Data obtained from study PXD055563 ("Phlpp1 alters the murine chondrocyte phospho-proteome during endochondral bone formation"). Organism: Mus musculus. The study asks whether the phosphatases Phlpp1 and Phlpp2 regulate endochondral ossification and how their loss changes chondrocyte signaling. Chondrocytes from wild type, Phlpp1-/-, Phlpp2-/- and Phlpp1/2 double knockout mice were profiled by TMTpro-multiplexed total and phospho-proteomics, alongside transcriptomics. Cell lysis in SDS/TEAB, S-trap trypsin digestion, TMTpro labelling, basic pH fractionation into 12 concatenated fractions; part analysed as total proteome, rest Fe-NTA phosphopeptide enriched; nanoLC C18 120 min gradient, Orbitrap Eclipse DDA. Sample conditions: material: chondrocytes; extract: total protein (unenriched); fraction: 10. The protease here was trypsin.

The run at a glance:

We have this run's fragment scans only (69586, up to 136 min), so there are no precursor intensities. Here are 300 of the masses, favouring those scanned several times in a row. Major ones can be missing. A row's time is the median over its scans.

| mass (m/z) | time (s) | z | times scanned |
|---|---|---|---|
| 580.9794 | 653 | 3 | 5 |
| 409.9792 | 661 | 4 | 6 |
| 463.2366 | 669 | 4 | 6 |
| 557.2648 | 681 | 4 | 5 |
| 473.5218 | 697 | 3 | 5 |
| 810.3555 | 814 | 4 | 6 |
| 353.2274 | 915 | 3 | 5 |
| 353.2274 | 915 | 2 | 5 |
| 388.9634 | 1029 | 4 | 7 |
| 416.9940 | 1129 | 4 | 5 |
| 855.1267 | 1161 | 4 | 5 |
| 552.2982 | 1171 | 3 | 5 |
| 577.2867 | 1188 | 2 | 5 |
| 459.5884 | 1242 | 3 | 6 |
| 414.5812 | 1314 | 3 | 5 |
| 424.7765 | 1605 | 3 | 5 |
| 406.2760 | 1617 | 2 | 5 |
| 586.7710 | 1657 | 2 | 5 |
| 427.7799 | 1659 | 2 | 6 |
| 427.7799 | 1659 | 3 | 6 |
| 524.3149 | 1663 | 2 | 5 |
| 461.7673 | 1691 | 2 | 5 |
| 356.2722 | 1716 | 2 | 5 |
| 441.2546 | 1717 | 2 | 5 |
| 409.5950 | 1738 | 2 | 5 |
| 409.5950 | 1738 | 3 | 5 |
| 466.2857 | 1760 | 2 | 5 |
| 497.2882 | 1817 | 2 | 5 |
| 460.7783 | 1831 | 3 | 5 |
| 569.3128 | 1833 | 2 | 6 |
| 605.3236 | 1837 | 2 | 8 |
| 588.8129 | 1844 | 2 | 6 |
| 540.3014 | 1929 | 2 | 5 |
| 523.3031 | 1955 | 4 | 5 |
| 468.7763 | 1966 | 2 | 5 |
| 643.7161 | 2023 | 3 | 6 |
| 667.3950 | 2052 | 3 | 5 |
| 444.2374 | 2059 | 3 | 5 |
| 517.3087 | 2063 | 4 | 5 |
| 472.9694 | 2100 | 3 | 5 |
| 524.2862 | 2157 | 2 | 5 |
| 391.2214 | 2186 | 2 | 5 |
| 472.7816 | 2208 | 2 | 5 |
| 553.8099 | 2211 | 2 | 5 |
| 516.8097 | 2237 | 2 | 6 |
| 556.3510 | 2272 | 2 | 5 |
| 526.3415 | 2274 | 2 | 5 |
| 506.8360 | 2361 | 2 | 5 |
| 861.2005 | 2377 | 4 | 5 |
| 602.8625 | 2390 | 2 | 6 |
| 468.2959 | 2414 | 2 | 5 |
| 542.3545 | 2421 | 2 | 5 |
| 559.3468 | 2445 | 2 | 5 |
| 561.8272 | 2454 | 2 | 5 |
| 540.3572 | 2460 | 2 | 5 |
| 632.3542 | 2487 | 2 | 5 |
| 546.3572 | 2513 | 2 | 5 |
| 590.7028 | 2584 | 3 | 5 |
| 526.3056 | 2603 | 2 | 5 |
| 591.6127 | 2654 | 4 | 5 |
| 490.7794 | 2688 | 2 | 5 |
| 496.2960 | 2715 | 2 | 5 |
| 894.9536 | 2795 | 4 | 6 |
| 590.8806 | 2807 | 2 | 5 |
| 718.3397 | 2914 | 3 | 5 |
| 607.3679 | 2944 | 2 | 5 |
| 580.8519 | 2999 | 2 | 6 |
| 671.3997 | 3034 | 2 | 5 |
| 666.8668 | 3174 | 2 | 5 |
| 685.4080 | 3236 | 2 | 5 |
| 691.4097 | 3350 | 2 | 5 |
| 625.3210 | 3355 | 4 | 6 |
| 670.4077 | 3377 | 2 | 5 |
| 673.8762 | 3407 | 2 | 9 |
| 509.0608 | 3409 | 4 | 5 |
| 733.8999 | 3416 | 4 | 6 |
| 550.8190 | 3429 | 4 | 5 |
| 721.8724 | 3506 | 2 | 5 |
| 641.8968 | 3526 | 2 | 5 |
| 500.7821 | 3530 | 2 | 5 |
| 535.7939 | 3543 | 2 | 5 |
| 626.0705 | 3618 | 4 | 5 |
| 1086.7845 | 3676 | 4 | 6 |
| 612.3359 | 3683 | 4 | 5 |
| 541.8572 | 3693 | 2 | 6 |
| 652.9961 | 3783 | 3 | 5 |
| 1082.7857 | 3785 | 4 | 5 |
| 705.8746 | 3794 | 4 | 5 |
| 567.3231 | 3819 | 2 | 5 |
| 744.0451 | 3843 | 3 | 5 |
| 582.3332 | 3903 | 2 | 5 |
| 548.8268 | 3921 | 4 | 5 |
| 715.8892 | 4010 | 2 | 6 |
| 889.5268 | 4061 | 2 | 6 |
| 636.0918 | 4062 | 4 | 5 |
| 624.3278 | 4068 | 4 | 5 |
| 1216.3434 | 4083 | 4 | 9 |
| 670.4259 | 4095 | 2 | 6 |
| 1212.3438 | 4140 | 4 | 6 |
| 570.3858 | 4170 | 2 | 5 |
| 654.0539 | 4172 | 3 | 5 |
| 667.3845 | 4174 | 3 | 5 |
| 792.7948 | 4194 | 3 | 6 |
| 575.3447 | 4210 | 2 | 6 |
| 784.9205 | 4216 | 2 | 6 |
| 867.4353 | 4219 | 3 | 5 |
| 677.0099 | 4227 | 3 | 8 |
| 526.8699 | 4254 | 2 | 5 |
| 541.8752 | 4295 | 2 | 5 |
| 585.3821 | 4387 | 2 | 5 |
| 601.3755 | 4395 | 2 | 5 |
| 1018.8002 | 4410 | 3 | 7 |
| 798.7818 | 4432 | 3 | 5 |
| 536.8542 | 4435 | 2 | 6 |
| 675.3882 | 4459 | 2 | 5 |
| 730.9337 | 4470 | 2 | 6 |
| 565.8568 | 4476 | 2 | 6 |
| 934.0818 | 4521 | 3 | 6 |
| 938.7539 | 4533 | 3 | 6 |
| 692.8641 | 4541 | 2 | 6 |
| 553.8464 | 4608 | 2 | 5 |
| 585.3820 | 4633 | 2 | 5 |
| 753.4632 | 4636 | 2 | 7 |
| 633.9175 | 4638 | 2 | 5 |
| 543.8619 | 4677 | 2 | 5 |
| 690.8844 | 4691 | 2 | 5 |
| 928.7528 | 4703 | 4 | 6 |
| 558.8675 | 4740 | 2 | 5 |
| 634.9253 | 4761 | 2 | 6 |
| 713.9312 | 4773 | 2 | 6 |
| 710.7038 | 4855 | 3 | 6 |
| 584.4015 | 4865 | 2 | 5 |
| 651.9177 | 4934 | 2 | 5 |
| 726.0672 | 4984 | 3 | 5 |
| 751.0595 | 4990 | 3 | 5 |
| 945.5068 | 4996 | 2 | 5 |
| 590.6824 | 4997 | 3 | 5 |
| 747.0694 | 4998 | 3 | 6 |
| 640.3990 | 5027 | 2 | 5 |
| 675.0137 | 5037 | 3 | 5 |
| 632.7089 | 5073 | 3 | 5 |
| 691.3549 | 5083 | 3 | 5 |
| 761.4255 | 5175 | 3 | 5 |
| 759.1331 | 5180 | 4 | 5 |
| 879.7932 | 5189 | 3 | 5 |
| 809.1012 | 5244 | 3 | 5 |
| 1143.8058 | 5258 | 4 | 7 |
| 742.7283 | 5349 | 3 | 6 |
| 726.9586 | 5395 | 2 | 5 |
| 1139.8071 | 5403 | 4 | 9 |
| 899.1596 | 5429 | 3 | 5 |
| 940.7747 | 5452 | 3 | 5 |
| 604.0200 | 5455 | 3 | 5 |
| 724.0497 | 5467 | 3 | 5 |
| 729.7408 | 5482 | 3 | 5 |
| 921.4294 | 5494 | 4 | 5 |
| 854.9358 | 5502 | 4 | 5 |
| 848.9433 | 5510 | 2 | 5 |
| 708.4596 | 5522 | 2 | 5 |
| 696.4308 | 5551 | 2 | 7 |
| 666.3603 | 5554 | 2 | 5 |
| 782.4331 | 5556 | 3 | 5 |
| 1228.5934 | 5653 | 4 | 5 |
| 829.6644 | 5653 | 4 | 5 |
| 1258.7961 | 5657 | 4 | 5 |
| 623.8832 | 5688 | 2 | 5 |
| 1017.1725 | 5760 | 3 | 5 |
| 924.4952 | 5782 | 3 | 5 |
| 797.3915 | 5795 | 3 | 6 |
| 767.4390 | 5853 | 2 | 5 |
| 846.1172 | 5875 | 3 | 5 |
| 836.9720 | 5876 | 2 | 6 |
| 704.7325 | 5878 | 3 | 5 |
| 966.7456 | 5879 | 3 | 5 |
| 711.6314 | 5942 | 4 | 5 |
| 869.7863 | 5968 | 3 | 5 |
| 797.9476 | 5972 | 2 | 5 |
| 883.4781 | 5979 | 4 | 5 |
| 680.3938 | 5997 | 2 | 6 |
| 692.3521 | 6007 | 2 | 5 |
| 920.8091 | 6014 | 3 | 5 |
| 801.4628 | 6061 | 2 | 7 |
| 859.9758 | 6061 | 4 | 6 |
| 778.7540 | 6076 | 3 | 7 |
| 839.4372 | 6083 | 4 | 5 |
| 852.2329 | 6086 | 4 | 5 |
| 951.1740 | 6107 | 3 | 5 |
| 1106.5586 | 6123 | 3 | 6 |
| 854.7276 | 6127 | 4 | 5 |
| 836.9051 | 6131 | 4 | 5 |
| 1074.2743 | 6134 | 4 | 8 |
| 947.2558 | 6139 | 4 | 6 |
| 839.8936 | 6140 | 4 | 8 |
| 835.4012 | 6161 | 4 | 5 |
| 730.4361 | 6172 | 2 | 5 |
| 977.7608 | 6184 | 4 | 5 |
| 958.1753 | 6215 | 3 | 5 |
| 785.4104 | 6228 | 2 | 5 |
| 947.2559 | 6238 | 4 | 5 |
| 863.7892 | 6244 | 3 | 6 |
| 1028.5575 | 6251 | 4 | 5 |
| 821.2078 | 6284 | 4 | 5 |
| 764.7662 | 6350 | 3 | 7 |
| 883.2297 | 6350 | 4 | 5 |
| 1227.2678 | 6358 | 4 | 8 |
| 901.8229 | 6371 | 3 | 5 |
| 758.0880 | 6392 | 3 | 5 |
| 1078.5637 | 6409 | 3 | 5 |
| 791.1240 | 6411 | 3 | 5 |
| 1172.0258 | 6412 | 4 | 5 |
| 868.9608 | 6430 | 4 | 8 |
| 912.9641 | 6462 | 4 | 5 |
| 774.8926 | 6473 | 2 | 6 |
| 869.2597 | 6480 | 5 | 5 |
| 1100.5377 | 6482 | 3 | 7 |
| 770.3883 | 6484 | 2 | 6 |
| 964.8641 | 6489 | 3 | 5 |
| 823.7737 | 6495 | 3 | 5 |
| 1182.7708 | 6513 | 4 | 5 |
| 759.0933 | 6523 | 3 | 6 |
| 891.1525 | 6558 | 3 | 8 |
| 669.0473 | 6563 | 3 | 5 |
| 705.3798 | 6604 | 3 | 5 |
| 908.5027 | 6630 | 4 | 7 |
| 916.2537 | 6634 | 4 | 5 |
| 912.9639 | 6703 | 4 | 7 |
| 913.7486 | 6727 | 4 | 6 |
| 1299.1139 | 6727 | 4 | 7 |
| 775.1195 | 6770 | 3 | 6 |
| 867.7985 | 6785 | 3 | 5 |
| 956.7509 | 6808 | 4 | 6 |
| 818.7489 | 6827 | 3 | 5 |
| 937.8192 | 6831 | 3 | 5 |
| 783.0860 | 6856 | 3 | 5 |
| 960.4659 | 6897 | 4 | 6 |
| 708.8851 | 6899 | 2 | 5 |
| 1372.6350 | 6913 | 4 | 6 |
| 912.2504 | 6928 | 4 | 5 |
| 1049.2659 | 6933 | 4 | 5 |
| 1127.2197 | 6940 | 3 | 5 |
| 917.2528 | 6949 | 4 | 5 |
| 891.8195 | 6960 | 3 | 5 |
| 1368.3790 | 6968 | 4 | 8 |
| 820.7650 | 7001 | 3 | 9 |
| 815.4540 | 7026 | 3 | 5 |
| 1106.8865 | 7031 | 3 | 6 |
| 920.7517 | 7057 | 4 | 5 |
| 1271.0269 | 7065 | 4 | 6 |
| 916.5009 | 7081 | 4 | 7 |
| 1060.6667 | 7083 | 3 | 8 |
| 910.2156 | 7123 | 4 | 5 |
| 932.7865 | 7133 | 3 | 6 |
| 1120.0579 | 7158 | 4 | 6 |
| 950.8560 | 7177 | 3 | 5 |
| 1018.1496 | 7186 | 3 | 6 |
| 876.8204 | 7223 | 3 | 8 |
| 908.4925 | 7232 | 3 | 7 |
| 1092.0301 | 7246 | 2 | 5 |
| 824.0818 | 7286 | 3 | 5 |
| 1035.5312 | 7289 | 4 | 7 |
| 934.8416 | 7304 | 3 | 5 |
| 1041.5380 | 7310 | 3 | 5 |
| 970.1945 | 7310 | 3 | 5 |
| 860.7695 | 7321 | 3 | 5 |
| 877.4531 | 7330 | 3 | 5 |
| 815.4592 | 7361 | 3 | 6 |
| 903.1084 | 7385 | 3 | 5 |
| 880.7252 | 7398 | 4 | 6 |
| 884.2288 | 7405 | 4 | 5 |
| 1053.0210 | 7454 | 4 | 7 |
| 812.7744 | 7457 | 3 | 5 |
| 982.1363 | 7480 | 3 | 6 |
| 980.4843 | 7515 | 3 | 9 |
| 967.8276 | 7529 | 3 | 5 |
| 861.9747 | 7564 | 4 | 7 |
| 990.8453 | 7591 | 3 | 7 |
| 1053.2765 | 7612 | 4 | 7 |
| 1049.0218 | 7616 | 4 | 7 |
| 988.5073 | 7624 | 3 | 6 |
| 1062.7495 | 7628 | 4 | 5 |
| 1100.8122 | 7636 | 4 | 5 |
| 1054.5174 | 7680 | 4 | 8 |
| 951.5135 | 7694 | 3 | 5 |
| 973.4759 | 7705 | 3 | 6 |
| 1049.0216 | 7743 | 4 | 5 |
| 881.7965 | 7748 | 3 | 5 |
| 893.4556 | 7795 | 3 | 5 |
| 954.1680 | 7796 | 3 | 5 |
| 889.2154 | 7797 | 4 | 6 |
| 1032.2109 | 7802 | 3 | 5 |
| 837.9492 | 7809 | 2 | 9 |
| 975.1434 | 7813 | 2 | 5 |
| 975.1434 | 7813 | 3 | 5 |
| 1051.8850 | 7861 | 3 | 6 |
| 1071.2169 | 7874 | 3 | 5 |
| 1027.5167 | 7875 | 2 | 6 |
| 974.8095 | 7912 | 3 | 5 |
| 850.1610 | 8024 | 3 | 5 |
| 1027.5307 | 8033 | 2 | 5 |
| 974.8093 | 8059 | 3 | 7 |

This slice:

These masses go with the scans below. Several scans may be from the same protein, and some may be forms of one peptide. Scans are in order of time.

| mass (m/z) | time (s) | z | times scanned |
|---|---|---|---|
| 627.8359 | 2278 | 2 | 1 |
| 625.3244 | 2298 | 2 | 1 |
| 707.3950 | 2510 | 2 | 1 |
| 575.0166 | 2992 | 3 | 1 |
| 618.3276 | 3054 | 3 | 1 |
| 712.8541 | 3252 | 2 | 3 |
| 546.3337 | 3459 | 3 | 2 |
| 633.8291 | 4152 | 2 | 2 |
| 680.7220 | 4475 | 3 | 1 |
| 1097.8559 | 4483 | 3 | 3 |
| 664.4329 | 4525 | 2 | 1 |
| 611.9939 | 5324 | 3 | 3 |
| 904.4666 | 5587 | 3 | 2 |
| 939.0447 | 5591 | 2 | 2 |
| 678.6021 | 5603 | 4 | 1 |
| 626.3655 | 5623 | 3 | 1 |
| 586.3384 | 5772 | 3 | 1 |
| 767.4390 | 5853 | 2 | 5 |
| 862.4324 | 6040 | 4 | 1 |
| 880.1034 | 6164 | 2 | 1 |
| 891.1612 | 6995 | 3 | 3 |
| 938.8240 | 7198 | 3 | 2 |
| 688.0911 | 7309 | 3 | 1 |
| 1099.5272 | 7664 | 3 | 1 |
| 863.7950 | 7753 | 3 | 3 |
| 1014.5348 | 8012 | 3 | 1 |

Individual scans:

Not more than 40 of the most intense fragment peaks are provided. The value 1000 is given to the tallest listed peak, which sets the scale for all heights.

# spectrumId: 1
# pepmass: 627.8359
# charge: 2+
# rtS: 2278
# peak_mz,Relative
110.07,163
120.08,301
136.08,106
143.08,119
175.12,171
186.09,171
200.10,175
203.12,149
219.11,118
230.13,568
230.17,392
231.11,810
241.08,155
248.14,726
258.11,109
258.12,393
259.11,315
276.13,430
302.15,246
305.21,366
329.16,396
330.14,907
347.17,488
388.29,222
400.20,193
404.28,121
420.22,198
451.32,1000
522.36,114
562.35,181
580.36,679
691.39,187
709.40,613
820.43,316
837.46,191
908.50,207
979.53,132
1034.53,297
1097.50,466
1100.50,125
Likeliest peptide: QFAAQEEK[TMTpro]
Confidence: confident, 99%
Fragment assignments: y1 at 451.32, y2 at 580.36, y3 at 709.40, y4 at 837.46, y5 at 908.50, y6 at 979.53, b2 at 276.13, b3 at 347.17, y2-H2O at 562.35, y3-H2O at 691.39, y4-NH3 at 820.43, b2-H2O at 258.12, b2-NH3 at 259.11, b3-H2O at 329.16, b3-NH3 at 330.14, b4-H2O at 400.20, a2 at 248.14, int(AA) at 143.08, int(AQ) at 200.10, int(FA) at 219.11, int(QE) at 258.11, Imm-F at 120.08, tag ion at 305.21

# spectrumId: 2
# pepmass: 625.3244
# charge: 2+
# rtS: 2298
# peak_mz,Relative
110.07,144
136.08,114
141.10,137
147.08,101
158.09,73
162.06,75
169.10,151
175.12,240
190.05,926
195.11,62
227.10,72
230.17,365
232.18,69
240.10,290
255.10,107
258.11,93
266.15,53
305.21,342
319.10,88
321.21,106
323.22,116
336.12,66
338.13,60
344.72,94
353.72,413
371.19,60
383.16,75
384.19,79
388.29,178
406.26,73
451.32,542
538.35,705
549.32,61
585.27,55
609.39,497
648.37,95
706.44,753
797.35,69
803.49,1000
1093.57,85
Likeliest peptide: [Acetyl]-M[Oxidation]EQPPASK[TMTpro]
Confidence: confident, 99%
Fragment assignments: y1 at 451.32, y2 at 538.35, y3 at 609.39, y4 at 706.44, y4++ at 353.72, y5 at 803.49, b1 at 190.05, b2 at 319.10, y4-H2O++ at 344.72, b2-CH4SO at 255.10, b3-CH4SO at 383.16, a1 at 162.06, int(PA-CO) at 141.10, int(PA) at 169.10, int(PP) at 195.11, int(EQ-H2O) at 240.10, int(EQ) at 258.11, int(PPA) at 266.15, tag ion at 305.21

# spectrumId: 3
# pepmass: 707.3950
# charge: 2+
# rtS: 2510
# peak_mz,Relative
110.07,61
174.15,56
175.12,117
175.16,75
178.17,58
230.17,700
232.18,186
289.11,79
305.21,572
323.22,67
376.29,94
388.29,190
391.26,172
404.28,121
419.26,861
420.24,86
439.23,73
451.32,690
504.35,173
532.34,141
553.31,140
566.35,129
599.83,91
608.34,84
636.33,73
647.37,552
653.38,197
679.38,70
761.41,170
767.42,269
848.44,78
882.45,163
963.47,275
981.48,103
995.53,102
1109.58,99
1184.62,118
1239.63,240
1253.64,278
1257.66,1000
Likeliest peptide: [TMTpro]-NIDNSDK[TMTpro]
Confidence: confident, 99%
Fragment assignments: y1 at 451.32, y2 at 566.35, y3 at 653.38, y4 at 767.42, y5 at 882.45, y6 at 995.53, b1 at 419.26, b2 at 532.34, b3 at 647.37, b4 at 761.41, b5 at 848.44, b6 at 963.47, a1 at 391.26, a2 at 504.35, tag ion at 305.21

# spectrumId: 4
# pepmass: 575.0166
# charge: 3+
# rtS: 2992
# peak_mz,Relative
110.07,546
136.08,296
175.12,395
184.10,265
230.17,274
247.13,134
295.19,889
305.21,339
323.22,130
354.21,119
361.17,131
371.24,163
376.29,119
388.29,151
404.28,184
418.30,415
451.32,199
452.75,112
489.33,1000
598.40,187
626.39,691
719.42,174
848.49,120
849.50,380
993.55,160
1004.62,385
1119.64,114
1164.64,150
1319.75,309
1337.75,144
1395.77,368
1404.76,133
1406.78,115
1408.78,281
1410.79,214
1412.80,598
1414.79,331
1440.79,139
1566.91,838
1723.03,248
Likeliest peptide: [TMTpro]-VTVDSNK[TMTpro]PVR
Confidence: confident, 99%
Fragment assignments: y1 at 175.12, y3 at 371.24, y6 at 1004.62, y7 at 1119.64, y9 at 1319.75, b1 at 404.28, b4 at 719.42, y3-NH3 at 354.21, a1 at 376.29, prec at 1723.03, tag ion at 305.21

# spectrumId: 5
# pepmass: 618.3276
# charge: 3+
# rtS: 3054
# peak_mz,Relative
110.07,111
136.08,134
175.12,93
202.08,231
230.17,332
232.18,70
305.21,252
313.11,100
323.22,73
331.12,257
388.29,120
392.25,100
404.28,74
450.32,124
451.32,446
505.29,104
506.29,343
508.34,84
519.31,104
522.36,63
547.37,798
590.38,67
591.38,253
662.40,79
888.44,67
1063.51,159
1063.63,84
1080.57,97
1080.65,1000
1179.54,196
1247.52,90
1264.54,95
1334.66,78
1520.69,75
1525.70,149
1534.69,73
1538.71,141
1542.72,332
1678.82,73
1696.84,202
Likeliest peptide: [TMTpro]-VDDRDYYGNK[TMTpro]
Confidence: probable, 90%
Fragment assignments: y1 at 451.32, y8 at 1334.66, b1 at 404.28, b2 at 519.31, b5-NH3 at 888.44, Imm-Y at 136.08, tag ion at 305.21

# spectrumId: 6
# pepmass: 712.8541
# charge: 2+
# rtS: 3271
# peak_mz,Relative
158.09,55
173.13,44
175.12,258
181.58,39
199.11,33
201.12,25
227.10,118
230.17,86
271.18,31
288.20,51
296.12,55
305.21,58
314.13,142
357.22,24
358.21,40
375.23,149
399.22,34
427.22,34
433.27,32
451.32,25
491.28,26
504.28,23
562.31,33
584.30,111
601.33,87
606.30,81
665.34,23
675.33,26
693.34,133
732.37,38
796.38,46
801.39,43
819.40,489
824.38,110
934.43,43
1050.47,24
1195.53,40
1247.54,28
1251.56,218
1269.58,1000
Likeliest peptide: [TMTpro]-GEDSMPESLR
Confidence: confident, 99%
Fragment assignments: y1 at 175.12, y2 at 288.20, y3 at 375.23, y4 at 504.28, y5 at 601.33, y6 at 732.37, y7 at 819.40, y8 at 934.43, b2 at 491.28, b3 at 606.30, b4 at 693.34, b5 at 824.38, b7 at 1050.47, y1-NH3 at 158.09, y2-NH3 at 271.18, y3-H2O at 357.22, y3-NH3 at 358.21, y5-NH3 at 584.30, y7-H2O at 801.39, b4-H2O at 675.33, a4 at 665.34, a5 at 796.38, int(SL-CO) at 173.13, int(PE-CO) at 199.11, int(SL) at 201.12, int(PE) at 227.10, int(PES-H2O) at 296.12, int(PES) at 314.13, int(PESL) at 427.22, tag ion at 305.21

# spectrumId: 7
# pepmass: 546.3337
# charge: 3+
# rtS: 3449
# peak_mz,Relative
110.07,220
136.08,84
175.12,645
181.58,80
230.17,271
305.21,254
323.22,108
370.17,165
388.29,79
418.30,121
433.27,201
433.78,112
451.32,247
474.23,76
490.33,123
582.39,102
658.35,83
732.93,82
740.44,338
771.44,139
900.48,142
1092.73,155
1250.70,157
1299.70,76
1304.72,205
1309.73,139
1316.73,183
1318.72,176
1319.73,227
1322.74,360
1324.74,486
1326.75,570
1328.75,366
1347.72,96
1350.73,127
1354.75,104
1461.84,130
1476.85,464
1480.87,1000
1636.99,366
Likeliest peptide: [TMTpro]-K[TMTpro]EILASPDR
Confidence: confident, 99%
Fragment assignments: y1 at 175.12, y4 at 474.23, y6 at 658.35, y7 at 771.44, y8 at 900.48, b2++ at 433.78, b3++ at 490.33, b4 at 1092.73, b5++ at 582.39, y3-NH3 at 370.17, prec at 1636.99, tag ion at 305.21

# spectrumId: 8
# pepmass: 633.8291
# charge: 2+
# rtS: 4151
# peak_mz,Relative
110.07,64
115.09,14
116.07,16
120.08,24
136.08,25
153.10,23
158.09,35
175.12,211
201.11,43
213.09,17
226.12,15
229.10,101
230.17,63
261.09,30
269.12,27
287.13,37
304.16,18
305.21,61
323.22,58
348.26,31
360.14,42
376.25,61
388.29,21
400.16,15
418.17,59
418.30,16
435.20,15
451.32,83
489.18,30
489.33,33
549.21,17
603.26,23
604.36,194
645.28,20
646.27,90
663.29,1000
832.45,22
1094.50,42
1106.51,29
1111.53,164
Likeliest peptide: [TMTpro]-ALDPMMER
Confidence: confident, 99%
Fragment assignments: y1 at 175.12, y2 at 304.16, y3 at 435.20, y5 at 663.29, b1 at 376.25, b2 at 489.33, b3 at 604.36, b5 at 832.45, y1-NH3 at 158.09, y2-NH3 at 287.13, y3-NH3 at 418.17, y4-NH3 at 549.21, y5-H2O at 645.28, y5-NH3 at 646.27, a1 at 348.26, int(PM-CO) at 201.11, int(DP) at 213.09, int(PM) at 229.10, int(ME) at 261.09, int(PMM) at 360.14, int(PMME) at 489.18, tag ion at 305.21

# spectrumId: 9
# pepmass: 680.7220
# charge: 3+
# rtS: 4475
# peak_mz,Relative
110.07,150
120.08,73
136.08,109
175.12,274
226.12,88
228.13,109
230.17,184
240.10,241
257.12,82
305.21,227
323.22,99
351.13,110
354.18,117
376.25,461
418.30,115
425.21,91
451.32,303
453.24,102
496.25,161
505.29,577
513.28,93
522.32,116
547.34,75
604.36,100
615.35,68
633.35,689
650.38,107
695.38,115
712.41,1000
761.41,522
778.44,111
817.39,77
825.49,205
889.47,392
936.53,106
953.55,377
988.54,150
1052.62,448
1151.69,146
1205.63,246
Likeliest peptide: [TMTpro]-AEQQQVVQIPQQALR
Confidence: confident, 99%
Fragment assignments: y1 at 175.12, y5 at 615.35, y6 at 712.41, y7 at 825.49, y8 at 953.55, y9 at 1052.62, y10 at 1151.69, b1 at 376.25, b2 at 505.29, b3 at 633.35, b4 at 761.41, b5 at 889.47, b6 at 988.54, y6-NH3 at 695.38, y8-NH3 at 936.53, int(PQ) at 226.12, int(QV) at 228.13, int(QQ) at 257.12, int(PQQ) at 354.18, int(PQQA) at 425.21, tag ion at 305.21

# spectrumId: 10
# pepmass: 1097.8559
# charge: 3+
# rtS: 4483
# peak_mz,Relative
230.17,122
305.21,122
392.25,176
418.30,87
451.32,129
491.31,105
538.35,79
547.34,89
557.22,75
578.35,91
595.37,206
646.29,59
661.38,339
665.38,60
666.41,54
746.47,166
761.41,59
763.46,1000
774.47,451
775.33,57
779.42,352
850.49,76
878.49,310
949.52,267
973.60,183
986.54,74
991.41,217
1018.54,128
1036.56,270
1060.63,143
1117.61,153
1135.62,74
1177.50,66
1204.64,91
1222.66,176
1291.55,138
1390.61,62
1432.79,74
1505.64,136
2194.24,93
Likeliest peptide: [TMTpro]-LENLPDTQDQQTVDVNSVSEENENNR
Confidence: probable, 90%
Fragment assignments: y5 at 646.29, y6 at 775.33, y8 at 991.41, y10 at 1177.50, y11 at 1291.55, y12 at 1390.61, y13 at 1505.64, b1 at 418.30, b2 at 547.34, b3 at 661.38, b4 at 774.47, b6 at 986.54, a4 at 746.47, int(PDTQD) at 557.22, tag ion at 305.21

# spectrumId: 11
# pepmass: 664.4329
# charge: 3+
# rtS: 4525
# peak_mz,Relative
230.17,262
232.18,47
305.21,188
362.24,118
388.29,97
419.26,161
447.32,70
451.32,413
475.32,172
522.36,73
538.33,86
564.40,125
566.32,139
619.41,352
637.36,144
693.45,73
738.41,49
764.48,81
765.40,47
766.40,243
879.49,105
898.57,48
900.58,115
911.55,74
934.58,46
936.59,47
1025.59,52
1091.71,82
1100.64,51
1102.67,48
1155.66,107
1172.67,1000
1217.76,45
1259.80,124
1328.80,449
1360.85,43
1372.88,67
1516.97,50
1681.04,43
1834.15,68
Likeliest peptide: [TMTpro]-GLPSK[TMTpro]PALPAK[TMTpro]
Confidence: confident, 99%
Fragment assignments: y1 at 451.32, y2 at 522.36, y3 at 619.41, y6 at 900.58, y9 at 1516.97, b1 at 362.24, b2 at 475.32, b5 at 1091.71, b7 at 1259.80, b8 at 1372.88, a2 at 447.32, int(PSK[TMTpro]PAL) at 898.57, tag ion at 305.21

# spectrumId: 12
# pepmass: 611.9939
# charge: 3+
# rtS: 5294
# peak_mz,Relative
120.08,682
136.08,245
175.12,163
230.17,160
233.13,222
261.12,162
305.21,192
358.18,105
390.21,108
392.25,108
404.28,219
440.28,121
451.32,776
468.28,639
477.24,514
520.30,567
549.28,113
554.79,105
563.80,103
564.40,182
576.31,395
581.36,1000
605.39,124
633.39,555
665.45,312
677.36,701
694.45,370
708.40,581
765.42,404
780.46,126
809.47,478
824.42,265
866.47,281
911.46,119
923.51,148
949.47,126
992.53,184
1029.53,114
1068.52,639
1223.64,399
Likeliest peptide: [TMTpro]-YLIDNSFTVSSGAR
Confidence: confident, 99%
Fragment assignments: y1 at 175.12, y4 at 390.21, y5 at 477.24, y6 at 576.31, y7 at 677.36, y8 at 824.42, y9 at 911.46, b1 at 468.28, b2 at 581.36, b3 at 694.45, b4 at 809.47, b5 at 923.51, b6-H2O at 992.53, a1 at 440.28, Imm-F at 120.08, Imm-Y at 136.08, tag ion at 305.21

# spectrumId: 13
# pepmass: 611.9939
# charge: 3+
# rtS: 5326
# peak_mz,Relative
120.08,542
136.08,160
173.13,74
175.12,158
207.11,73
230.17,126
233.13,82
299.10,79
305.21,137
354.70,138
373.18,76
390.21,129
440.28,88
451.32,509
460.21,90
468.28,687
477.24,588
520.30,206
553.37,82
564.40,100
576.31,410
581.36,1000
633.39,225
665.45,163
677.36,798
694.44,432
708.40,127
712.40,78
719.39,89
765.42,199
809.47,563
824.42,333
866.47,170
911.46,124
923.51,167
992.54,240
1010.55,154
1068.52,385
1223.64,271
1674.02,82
The same precursor as scan 12. Recurring here: scan 12's b5, y1, y4, y5, y6, y7, y8 and y9.
Likeliest peptide: [TMTpro]-YLIDNSFTVSSGAR
Confidence: confident, 99%
Fragment assignments: y1 at 175.12, y4 at 390.21, y5 at 477.24, y6 at 576.31, y7 at 677.36, y8 at 824.42, y9 at 911.46, b1 at 468.28, b2 at 581.36, b3 at 694.44, b4 at 809.47, b5 at 923.51, b6 at 1010.55, y4-NH3 at 373.18, y5-NH3 at 460.21, b6-H2O at 992.54, a1 at 440.28, a2 at 553.37, Imm-F at 120.08, Imm-Y at 136.08, tag ion at 305.21

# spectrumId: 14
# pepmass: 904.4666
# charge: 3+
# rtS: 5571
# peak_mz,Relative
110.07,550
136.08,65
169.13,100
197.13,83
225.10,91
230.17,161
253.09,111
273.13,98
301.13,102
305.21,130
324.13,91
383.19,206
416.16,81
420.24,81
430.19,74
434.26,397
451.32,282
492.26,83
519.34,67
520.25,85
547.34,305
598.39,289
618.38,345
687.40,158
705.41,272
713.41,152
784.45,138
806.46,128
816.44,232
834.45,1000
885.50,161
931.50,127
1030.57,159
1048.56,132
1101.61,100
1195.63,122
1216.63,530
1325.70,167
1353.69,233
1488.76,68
Likeliest peptide: [TMTpro]-EIASEPVADHYFYTADFK[TMTpro]
Confidence: confident, 99%
Fragment assignments: y1 at 451.32, y2 at 598.39, y3 at 713.41, y4 at 784.45, y5 at 885.50, y6 at 1048.56, y7 at 1195.63, b1 at 434.26, b2 at 547.34, b3 at 618.38, b4 at 705.41, b5 at 834.45, b6 at 931.50, b7 at 1030.57, b8 at 1101.61, b9 at 1216.63, b10 at 1353.69, b4-H2O at 687.40, b5-H2O at 816.44, a2 at 519.34, a5 at 806.46, a10 at 1325.70, int(PV-CO) at 169.13, int(PV) at 197.13, int(DH-CO) at 225.10, int(DH) at 253.09, int(HY-CO) at 273.13, int(HY) at 301.13, int(ADH) at 324.13, int(PVAD) at 383.19, int(DHY) at 416.16, int(PVADH) at 520.25, Imm-H at 110.07, Imm-Y at 136.08, tag ion at 305.21

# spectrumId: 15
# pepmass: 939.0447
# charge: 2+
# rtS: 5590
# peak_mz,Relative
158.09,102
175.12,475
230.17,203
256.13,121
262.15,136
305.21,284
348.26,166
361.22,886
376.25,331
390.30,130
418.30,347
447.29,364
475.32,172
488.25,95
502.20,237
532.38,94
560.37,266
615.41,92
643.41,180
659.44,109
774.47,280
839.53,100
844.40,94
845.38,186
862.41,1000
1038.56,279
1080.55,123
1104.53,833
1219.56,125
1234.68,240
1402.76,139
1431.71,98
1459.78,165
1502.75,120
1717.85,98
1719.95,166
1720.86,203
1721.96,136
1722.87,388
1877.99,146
Likeliest peptide: [TMTpro]-LGPAPVPVGPLSPESR
Confidence: probable, 90%
Fragment assignments: y1 at 175.12, y2 at 262.15, y4 at 488.25, y10 at 1038.56, y12 at 1234.68, y14 at 1402.76, y15 at 1459.78, b1 at 418.30, b2 at 475.32, b4 at 643.41, b6 at 839.53, y1-NH3 at 158.09, a1 at 390.30, a4 at 615.41, tag ion at 305.21

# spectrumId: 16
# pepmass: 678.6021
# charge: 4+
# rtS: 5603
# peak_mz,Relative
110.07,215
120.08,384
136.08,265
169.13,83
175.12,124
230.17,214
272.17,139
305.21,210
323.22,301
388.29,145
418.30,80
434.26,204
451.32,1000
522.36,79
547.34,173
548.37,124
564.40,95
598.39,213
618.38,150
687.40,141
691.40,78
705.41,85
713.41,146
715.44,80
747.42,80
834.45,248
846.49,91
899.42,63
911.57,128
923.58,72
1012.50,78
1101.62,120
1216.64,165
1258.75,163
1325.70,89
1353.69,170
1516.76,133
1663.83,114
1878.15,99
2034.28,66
Same neutral mass as scan 14, at another charge. The peaks in common include scan 14's b4, b5, b8, b9, b10, y1, y2 and y3.
Likeliest peptide: [TMTpro]-EIASEPVADHYFYTADFK[TMTpro]
Confidence: confident, 99%
Fragment assignments: y1 at 451.32, y2 at 598.39, y3 at 713.41, b1 at 434.26, b2 at 547.34, b3 at 618.38, b4 at 705.41, b5 at 834.45, b8 at 1101.62, b9 at 1216.64, b10 at 1353.69, b11 at 1516.76, b12 at 1663.83, b4-H2O at 687.40, a10 at 1325.70, Imm-H at 110.07, Imm-F at 120.08, Imm-Y at 136.08, tag ion at 305.21

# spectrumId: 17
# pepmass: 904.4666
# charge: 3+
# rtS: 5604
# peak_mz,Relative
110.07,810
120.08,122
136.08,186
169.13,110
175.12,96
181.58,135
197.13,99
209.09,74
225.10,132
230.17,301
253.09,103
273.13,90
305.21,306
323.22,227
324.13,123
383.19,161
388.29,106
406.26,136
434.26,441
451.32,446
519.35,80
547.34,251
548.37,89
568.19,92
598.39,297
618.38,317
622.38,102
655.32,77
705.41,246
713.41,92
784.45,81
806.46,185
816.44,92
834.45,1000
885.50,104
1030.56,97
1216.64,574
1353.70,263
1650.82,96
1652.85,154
Same precursor as scan 14. The peaks in common include that scan's b7, b9, b10, y1, y2, y3, y4 and y5.
Likeliest peptide: [TMTpro]-EIASEPVADHYFYTADFK[TMTpro]
Confidence: confident, 99%
Fragment assignments: y1 at 451.32, y2 at 598.39, y3 at 713.41, y4 at 784.45, y5 at 885.50, b1 at 434.26, b2 at 547.34, b3 at 618.38, b4 at 705.41, b5 at 834.45, b7 at 1030.56, b9 at 1216.64, b10 at 1353.70, b5-H2O at 816.44, a1 at 406.26, a2 at 519.35, a5 at 806.46, int(PV-CO) at 169.13, int(PV) at 197.13, int(DH-CO) at 225.10, int(DH) at 253.09, int(ADH) at 324.13, int(PVAD) at 383.19, Imm-H at 110.07, Imm-F at 120.08, Imm-Y at 136.08, tag ion at 305.21

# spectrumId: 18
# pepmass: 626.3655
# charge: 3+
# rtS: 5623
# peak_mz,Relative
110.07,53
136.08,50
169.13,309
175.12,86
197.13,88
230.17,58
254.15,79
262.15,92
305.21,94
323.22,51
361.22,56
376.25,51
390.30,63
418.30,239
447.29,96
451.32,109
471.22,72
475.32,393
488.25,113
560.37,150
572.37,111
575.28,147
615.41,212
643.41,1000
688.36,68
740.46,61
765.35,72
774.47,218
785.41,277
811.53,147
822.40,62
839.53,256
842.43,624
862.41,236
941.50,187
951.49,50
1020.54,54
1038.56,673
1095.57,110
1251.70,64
Same neutral mass as scan 15, at another charge. Recurring here: scan 15's b1, b2, b4, b6, y1, y2, y4 and y10.
Likeliest peptide: [TMTpro]-LGPAPVPVGPLSPESR
Confidence: confident, 99%
Fragment assignments: y1 at 175.12, y2 at 262.15, y4 at 488.25, y5 at 575.28, y6 at 688.36, y7 at 785.41, y8 at 842.43, y9 at 941.50, y10 at 1038.56, b1 at 418.30, b2 at 475.32, b3 at 572.37, b4 at 643.41, b5 at 740.46, b6 at 839.53, y4-NH3 at 471.22, y10-H2O at 1020.54, a1 at 390.30, a4 at 615.41, a6 at 811.53, int(PV-CO) at 169.13, int(PV) at 197.13, int(PVG) at 254.15, tag ion at 305.21
Likely also present: [TMTpro]-AALVDLEPGTMDSVR (3+, m/z 626.67): y3 at 361.22, b2 at 447.29, b3 at 560.37, y7 at 765.35, b5 at 774.47, y8 at 862.41

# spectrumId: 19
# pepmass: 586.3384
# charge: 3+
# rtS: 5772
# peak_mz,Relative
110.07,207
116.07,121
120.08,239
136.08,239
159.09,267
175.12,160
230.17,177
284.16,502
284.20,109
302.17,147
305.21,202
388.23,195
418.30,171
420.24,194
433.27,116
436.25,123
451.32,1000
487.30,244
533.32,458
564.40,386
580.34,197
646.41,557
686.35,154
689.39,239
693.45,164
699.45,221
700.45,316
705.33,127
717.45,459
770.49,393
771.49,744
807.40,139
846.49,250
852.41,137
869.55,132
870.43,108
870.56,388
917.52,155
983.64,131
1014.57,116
Likeliest peptide: [TMTpro]-DLIAEAM[Oxidation]EIK[TMTpro]
Confidence: confident, 99%
Fragment assignments: y1 at 451.32, y2 at 564.40, y3 at 693.45, b1 at 420.24, b2 at 533.32, b3 at 646.41, b4 at 717.45, b5 at 846.49, b6 at 917.52, tag ion at 305.21

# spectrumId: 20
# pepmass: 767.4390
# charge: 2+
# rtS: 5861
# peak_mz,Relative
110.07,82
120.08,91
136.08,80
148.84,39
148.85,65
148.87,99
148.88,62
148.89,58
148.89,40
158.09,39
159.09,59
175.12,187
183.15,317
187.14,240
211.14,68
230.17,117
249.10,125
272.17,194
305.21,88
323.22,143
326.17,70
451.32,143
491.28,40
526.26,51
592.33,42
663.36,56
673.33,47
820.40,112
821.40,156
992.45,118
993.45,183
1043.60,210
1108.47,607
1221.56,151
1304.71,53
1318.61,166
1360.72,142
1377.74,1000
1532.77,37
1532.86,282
Likeliest peptide: [TMTpro]-ADTAWNAVLLR
Confidence: probable, 90%
Fragment assignments: y1 at 175.12, y9 at 1043.60, b2 at 491.28, b3 at 592.33, b4 at 663.36, y1-NH3 at 158.09, Imm-W at 159.09, tag ion at 305.21

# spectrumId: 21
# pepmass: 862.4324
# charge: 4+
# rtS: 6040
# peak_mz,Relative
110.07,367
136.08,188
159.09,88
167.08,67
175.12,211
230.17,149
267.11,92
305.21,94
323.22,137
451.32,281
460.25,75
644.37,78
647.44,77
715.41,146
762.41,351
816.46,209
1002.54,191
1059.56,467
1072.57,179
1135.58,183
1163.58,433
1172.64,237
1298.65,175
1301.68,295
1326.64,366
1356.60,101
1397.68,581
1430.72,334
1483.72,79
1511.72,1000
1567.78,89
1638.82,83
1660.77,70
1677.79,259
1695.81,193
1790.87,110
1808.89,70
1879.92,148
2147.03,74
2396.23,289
Likeliest peptide: [TMTpro]-REGDVAAC[Carbamidomethyl]YANPSLAHEELGWTAALGLDR
Confidence: confident, 99%
Fragment assignments: y1 at 175.12, y4 at 460.25, y6 at 644.37, y7 at 715.41, y8 at 816.46, y9 at 1002.54, y10 at 1059.56, y11 at 1172.64, y12 at 1301.68, y13 at 1430.72, y14 at 1567.78, y15 at 1638.82, b4 at 762.41, b8 at 1163.58, b9 at 1326.64, b10 at 1397.68, b11 at 1511.72, b13 at 1695.81, b14 at 1808.89, b15 at 1879.92, b13-H2O at 1677.79, b14-H2O at 1790.87, a8 at 1135.58, a9 at 1298.65, a11 at 1483.72, int(HE) at 267.11, Imm-H at 110.07, Imm-Y at 136.08, Imm-W at 159.09, tag ion at 305.21

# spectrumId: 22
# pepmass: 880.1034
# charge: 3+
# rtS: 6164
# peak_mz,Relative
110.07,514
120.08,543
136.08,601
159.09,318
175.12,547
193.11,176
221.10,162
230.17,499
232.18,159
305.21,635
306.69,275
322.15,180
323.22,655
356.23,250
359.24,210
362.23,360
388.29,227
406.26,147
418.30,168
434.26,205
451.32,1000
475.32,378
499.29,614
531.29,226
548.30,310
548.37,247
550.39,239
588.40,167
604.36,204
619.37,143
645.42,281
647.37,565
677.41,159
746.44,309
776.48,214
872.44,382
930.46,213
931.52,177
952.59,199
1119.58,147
Likeliest peptide: [TMTpro]-ENVVGQMGWSDSLGLNN[Deamidated]GDLAR isolated at M+1
Confidence: probable, 85%
Fragment assignments: y1 at 175.12, y3 at 359.24, y5 at 531.29, y9 at 930.46, b1 at 434.26, b2 at 548.30, b3 at 647.37, b4 at 746.44, b6 at 931.52, b8 at 1119.58, a1 at 406.26, a3 at 619.37, Imm-W at 159.09, tag ion at 305.21

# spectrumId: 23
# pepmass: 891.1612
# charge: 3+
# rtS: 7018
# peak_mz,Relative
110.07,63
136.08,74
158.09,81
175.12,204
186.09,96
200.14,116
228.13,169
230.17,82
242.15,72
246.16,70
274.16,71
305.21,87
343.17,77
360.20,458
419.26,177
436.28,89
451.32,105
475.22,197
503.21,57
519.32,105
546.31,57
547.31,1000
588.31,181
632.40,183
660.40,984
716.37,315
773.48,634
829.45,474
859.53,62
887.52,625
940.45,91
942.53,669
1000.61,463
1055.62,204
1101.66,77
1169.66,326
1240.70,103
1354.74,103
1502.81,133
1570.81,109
Likeliest peptide: [TMTpro]-NQILNLTTDNANILLQIDNAR
Confidence: confident, 99%
Fragment assignments: y1 at 175.12, y2 at 246.16, y3 at 360.20, y4 at 475.22, y5 at 588.31, y6 at 716.37, y7 at 829.45, y8 at 942.53, y9 at 1055.62, y10 at 1169.66, y11 at 1240.70, y12 at 1354.74, y14 at 1570.81, b1 at 419.26, b2 at 547.31, b3 at 660.40, b4 at 773.48, b5 at 887.52, b6 at 1000.61, b7 at 1101.66, b11 at 1502.81, y1-NH3 at 158.09, y3-NH3 at 343.17, a2 at 519.32, a3 at 632.40, a5 at 859.53, int(NA) at 186.09, int(LN-CO) at 200.14, int(LN) at 228.13, int(QI) at 242.15, tag ion at 305.21

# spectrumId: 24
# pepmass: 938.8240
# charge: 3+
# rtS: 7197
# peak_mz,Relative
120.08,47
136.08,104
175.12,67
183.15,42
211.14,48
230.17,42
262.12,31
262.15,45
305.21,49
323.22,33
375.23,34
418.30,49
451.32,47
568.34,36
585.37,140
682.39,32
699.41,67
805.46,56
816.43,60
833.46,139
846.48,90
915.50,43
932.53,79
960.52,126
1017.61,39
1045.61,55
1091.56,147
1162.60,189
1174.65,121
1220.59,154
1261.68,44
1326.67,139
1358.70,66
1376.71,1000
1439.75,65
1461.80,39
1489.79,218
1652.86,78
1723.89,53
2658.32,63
Likeliest peptide: [TMTpro]-RGWEVLESDLYAMNFNPIISR
Confidence: confident, 99%
Fragment assignments: y1 at 175.12, y2 at 262.15, y3 at 375.23, y5 at 585.37, y6 at 699.41, y7 at 846.48, y8 at 960.52, y9 at 1091.56, y10 at 1162.60, b4 at 833.46, b5 at 932.53, b6 at 1045.61, b7 at 1174.65, b8 at 1261.68, b9 at 1376.71, b10 at 1489.79, b11 at 1652.86, b12 at 1723.89, y5-NH3 at 568.34, y6-NH3 at 682.39, b4-NH3 at 816.43, b5-NH3 at 915.50, b9-H2O at 1358.70, a4 at 805.46, a6 at 1017.61, a10 at 1461.80, int(PI-CO) at 183.15, int(PI) at 211.14, int(NF) at 262.12, Imm-F at 120.08, Imm-Y at 136.08, tag ion at 305.21

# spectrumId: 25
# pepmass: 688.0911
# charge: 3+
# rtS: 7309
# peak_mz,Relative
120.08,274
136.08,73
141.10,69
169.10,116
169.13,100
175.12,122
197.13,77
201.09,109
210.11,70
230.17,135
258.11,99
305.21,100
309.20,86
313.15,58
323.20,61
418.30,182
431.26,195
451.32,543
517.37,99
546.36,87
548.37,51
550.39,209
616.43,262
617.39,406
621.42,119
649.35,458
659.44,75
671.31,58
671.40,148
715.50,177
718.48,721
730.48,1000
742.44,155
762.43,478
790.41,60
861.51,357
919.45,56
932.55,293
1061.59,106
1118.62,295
Likeliest peptide: [TMTpro]-LQALMAEGLLPAVK[TMTpro]
Confidence: confident, 99%
Fragment assignments: y1 at 451.32, y2 at 550.39, y3 at 621.42, y4 at 718.48, b1 at 418.30, b2 at 546.36, b3 at 617.39, b4 at 730.48, b5 at 861.51, b6 at 932.55, b7 at 1061.59, b8 at 1118.62, int(PA-CO) at 141.10, int(PA) at 169.10, int(AE) at 201.09, int(AEG) at 258.11, tag ion at 305.21

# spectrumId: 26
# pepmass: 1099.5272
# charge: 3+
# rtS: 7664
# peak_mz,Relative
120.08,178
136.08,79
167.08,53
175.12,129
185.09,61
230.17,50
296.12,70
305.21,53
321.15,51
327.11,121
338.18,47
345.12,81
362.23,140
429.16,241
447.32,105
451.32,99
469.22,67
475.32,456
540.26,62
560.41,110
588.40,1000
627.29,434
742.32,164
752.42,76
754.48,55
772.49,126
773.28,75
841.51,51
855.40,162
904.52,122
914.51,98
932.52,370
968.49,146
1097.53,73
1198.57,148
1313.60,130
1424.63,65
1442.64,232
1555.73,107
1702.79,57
Likeliest peptide: [TMTpro]-GLLPSC[Carbamidomethyl]PSEDFSFIEDTEILDSAMYR
Confidence: confident, 99%
Fragment assignments: y1 at 175.12, y2 at 338.18, y3 at 469.22, y4 at 540.26, y5 at 627.29, y6 at 742.32, y7 at 855.40, y8 at 968.49, y9 at 1097.53, y10 at 1198.57, y11 at 1313.60, y12 at 1442.64, y13 at 1555.73, y14 at 1702.79, b1 at 362.23, b2 at 475.32, b3 at 588.40, b5 at 772.49, b6 at 932.52, y2-NH3 at 321.15, y12-H2O at 1424.63, b5-H2O at 754.48, b6-H2O at 914.51, a2 at 447.32, a3 at 560.41, a6 at 904.52, int(PS-H2O) at 167.08, int(PS) at 185.09, int(PSC[Carbamidomethyl]-H2O) at 327.11, int(PSC[Carbamidomethyl]) at 345.12, int(PSED) at 429.16, Imm-F at 120.08, Imm-Y at 136.08, tag ion at 305.21

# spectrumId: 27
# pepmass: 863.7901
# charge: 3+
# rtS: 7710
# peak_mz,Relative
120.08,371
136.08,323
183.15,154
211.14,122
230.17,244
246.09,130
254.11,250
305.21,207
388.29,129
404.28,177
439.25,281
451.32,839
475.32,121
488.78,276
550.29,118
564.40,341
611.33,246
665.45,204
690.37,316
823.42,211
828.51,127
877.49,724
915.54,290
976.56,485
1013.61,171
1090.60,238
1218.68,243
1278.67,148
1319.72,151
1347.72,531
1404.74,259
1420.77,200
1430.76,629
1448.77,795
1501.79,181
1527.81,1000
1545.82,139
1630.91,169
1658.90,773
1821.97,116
Likeliest peptide: [TMTpro]-RLETVWEETPLYFAPSSLF
Confidence: probable, 90%
Fragment assignments: y5 at 550.29, b7 at 1218.68, b8 at 1347.72, b9 at 1448.77, b10 at 1545.82, b11 at 1658.90, b12 at 1821.97, b9-H2O at 1430.76, b10-H2O at 1527.81, a8 at 1319.72, a9 at 1420.77, a11 at 1630.91, int(PL-CO) at 183.15, int(PL) at 211.14, Imm-F at 120.08, Imm-Y at 136.08, tag ion at 305.21

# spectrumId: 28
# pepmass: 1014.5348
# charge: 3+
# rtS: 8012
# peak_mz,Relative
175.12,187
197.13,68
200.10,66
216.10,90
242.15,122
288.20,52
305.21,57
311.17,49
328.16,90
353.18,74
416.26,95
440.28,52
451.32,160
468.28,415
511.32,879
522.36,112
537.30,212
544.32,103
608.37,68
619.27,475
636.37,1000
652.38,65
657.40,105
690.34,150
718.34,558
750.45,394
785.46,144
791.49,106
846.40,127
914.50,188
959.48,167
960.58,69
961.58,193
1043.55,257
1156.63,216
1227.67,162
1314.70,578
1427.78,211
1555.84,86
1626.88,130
Likeliest peptide: [TMTpro]-YC[Trioxidation]VQLSQIQAQISALEEQLQQIR
Confidence: probable, 90%
Fragment assignments: y1 at 175.12, y2 at 288.20, y3 at 416.26, y4 at 544.32, y5 at 657.40, y6 at 785.46, y7 at 914.50, y8 at 1043.55, y9 at 1156.63, y10 at 1227.67, y11 at 1314.70, y12 at 1427.78, y13 at 1555.84, y14 at 1626.88, b1 at 468.28, b2 at 619.27, b3 at 718.34, b4 at 846.40, b5 at 959.48, a1 at 440.28, a3 at 690.34, int(QA) at 200.10, int(SQ) at 216.10, int(QL) at 242.15, int(QAQ) at 328.16, tag ion at 305.21

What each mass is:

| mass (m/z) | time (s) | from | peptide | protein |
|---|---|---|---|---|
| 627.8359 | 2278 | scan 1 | QFAAQEEK[TMTpro] | Slk |
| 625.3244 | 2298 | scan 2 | [Acetyl]-M[Oxidation]EQPPASK[TMTpro] | Stk3 |
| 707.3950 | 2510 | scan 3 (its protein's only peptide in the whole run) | [TMTpro]-NIDNSDK[TMTpro] | Bag2 (rests on one peptide) |
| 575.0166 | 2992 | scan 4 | [TMTpro]-VTVDSNK[TMTpro]PVR | Slk |
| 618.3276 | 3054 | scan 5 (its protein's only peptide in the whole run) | [TMTpro]-VDDRDYYGNK[TMTpro] | Polr3b (rests on one peptide) |
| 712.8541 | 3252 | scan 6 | [TMTpro]-GEDSMPESLR | Gale |
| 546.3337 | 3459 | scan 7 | [TMTpro]-K[TMTpro]EILASPDR | Tnks1bp1 |
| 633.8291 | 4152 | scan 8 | [TMTpro]-ALDPMMER | Stk3 |
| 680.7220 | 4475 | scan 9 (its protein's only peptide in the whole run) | [TMTpro]-AEQQQVVQIPQQALR | Sp2 (rests on one peptide) |
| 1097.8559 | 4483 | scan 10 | [TMTpro]-LENLPDTQDQQTVDVNSVSEENENNR | Slk |
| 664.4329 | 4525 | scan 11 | [TMTpro]-GLPSK[TMTpro]PALPAK[TMTpro] | Tnks1bp1 |
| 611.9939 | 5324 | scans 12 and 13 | [TMTpro]-YLIDNSFTVSSGAR | Matn1 |
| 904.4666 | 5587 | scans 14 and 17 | [TMTpro]-EIASEPVADHYFYTADFK[TMTpro] | Matn1 |
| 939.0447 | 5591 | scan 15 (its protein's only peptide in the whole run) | [TMTpro]-LGPAPVPVGPLSPESR | Adpgk (rests on one peptide) |
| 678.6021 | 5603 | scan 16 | [TMTpro]-EIASEPVADHYFYTADFK[TMTpro] | Matn1 |
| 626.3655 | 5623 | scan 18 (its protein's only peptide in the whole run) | [TMTpro]-LGPAPVPVGPLSPESR | Adpgk (rests on one peptide) |
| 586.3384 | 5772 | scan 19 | [TMTpro]-DLIAEAM[Oxidation]EIK[TMTpro] | Stk3 |
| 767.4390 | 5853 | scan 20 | [TMTpro]-ADTAWNAVLLR | Gale |
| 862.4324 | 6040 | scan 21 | [TMTpro]-REGDVAAC[Carbamidomethyl]YANPSLAHEELGWTAALGLDR | Gale |
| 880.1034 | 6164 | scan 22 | [TMTpro]-ENVVGQMGWSDSLGLNN[Deamidated]GDLAR isolated at M+1 | Tnks1bp1 |
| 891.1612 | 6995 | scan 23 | [TMTpro]-NQILNLTTDNANILLQIDNAR | KRT10 of Homo sapiens (or a close relative), a contaminant |
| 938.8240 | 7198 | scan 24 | [TMTpro]-RGWEVLESDLYAMNFNPIISR | Nqo1 |
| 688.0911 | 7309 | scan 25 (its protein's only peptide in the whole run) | [TMTpro]-LQALMAEGLLPAVK[TMTpro] | Smg5 (rests on one peptide) |
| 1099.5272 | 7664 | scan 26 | [TMTpro]-GLLPSC[Carbamidomethyl]PSEDFSFIEDTEILDSAMYR | Tnks1bp1 |
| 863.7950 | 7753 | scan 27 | [TMTpro]-RLETVWEETPLYFAPSSLF | Nqo1 |
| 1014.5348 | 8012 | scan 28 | [TMTpro]-YC[Trioxidation]VQLSQIQAQISALEEQLQQIR | KRT10 of Homo sapiens (or a close relative), a contaminant |

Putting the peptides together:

- Scans 1, 4 and 10: 3 peptides of STE20-like serine/threonine-protein kinase (Slk, O54988). These scans cover residues 292-301, 428-453 and 1105-1112 of its 1233 residues.
- Scans 2, 8 and 19: 3 peptides of Serine/threonine-protein kinase 3 (Stk3, Q9JI10). These scans cover residues 1-8, 289-298 and 460-467 of its 497 residues.
- Scans 6, 20 and 21: 3 peptides of UDP-glucose 4-epimerase (Gale, Q8R059). These scans cover residues 40-49, 173-183 and 299-327 of its 347 residues.
- Scans 7, 11, 22 and 26: 4 peptides of 182 kDa tankyrase-1-binding protein (Tnks1bp1, P58871). These scans cover residues 46-56, 173-181, 1179-1200 and 1538-1563 of its 1720 residues.
- Scans 12, 13, 14, 16 and 17: 2 peptides of Matrilin-1 (Matn1, P51942). These scans cover residues 364-377 and 425-442 of its 500 residues.
- Scans 23 and 28: 2 peptides of Keratin, type I cytoskeletal 10 (KRT10, P13645, Homo sapiens), a common contaminant. These scans cover residues 208-228 and 400-422 of its 584 residues.
- Scans 24 and 27: 2 peptides of NAD(P)H dehydrogenase [quinone] 1 (Nqo1, Q64669). These scans cover residues 33-53 and 211-229 of its 274 residues.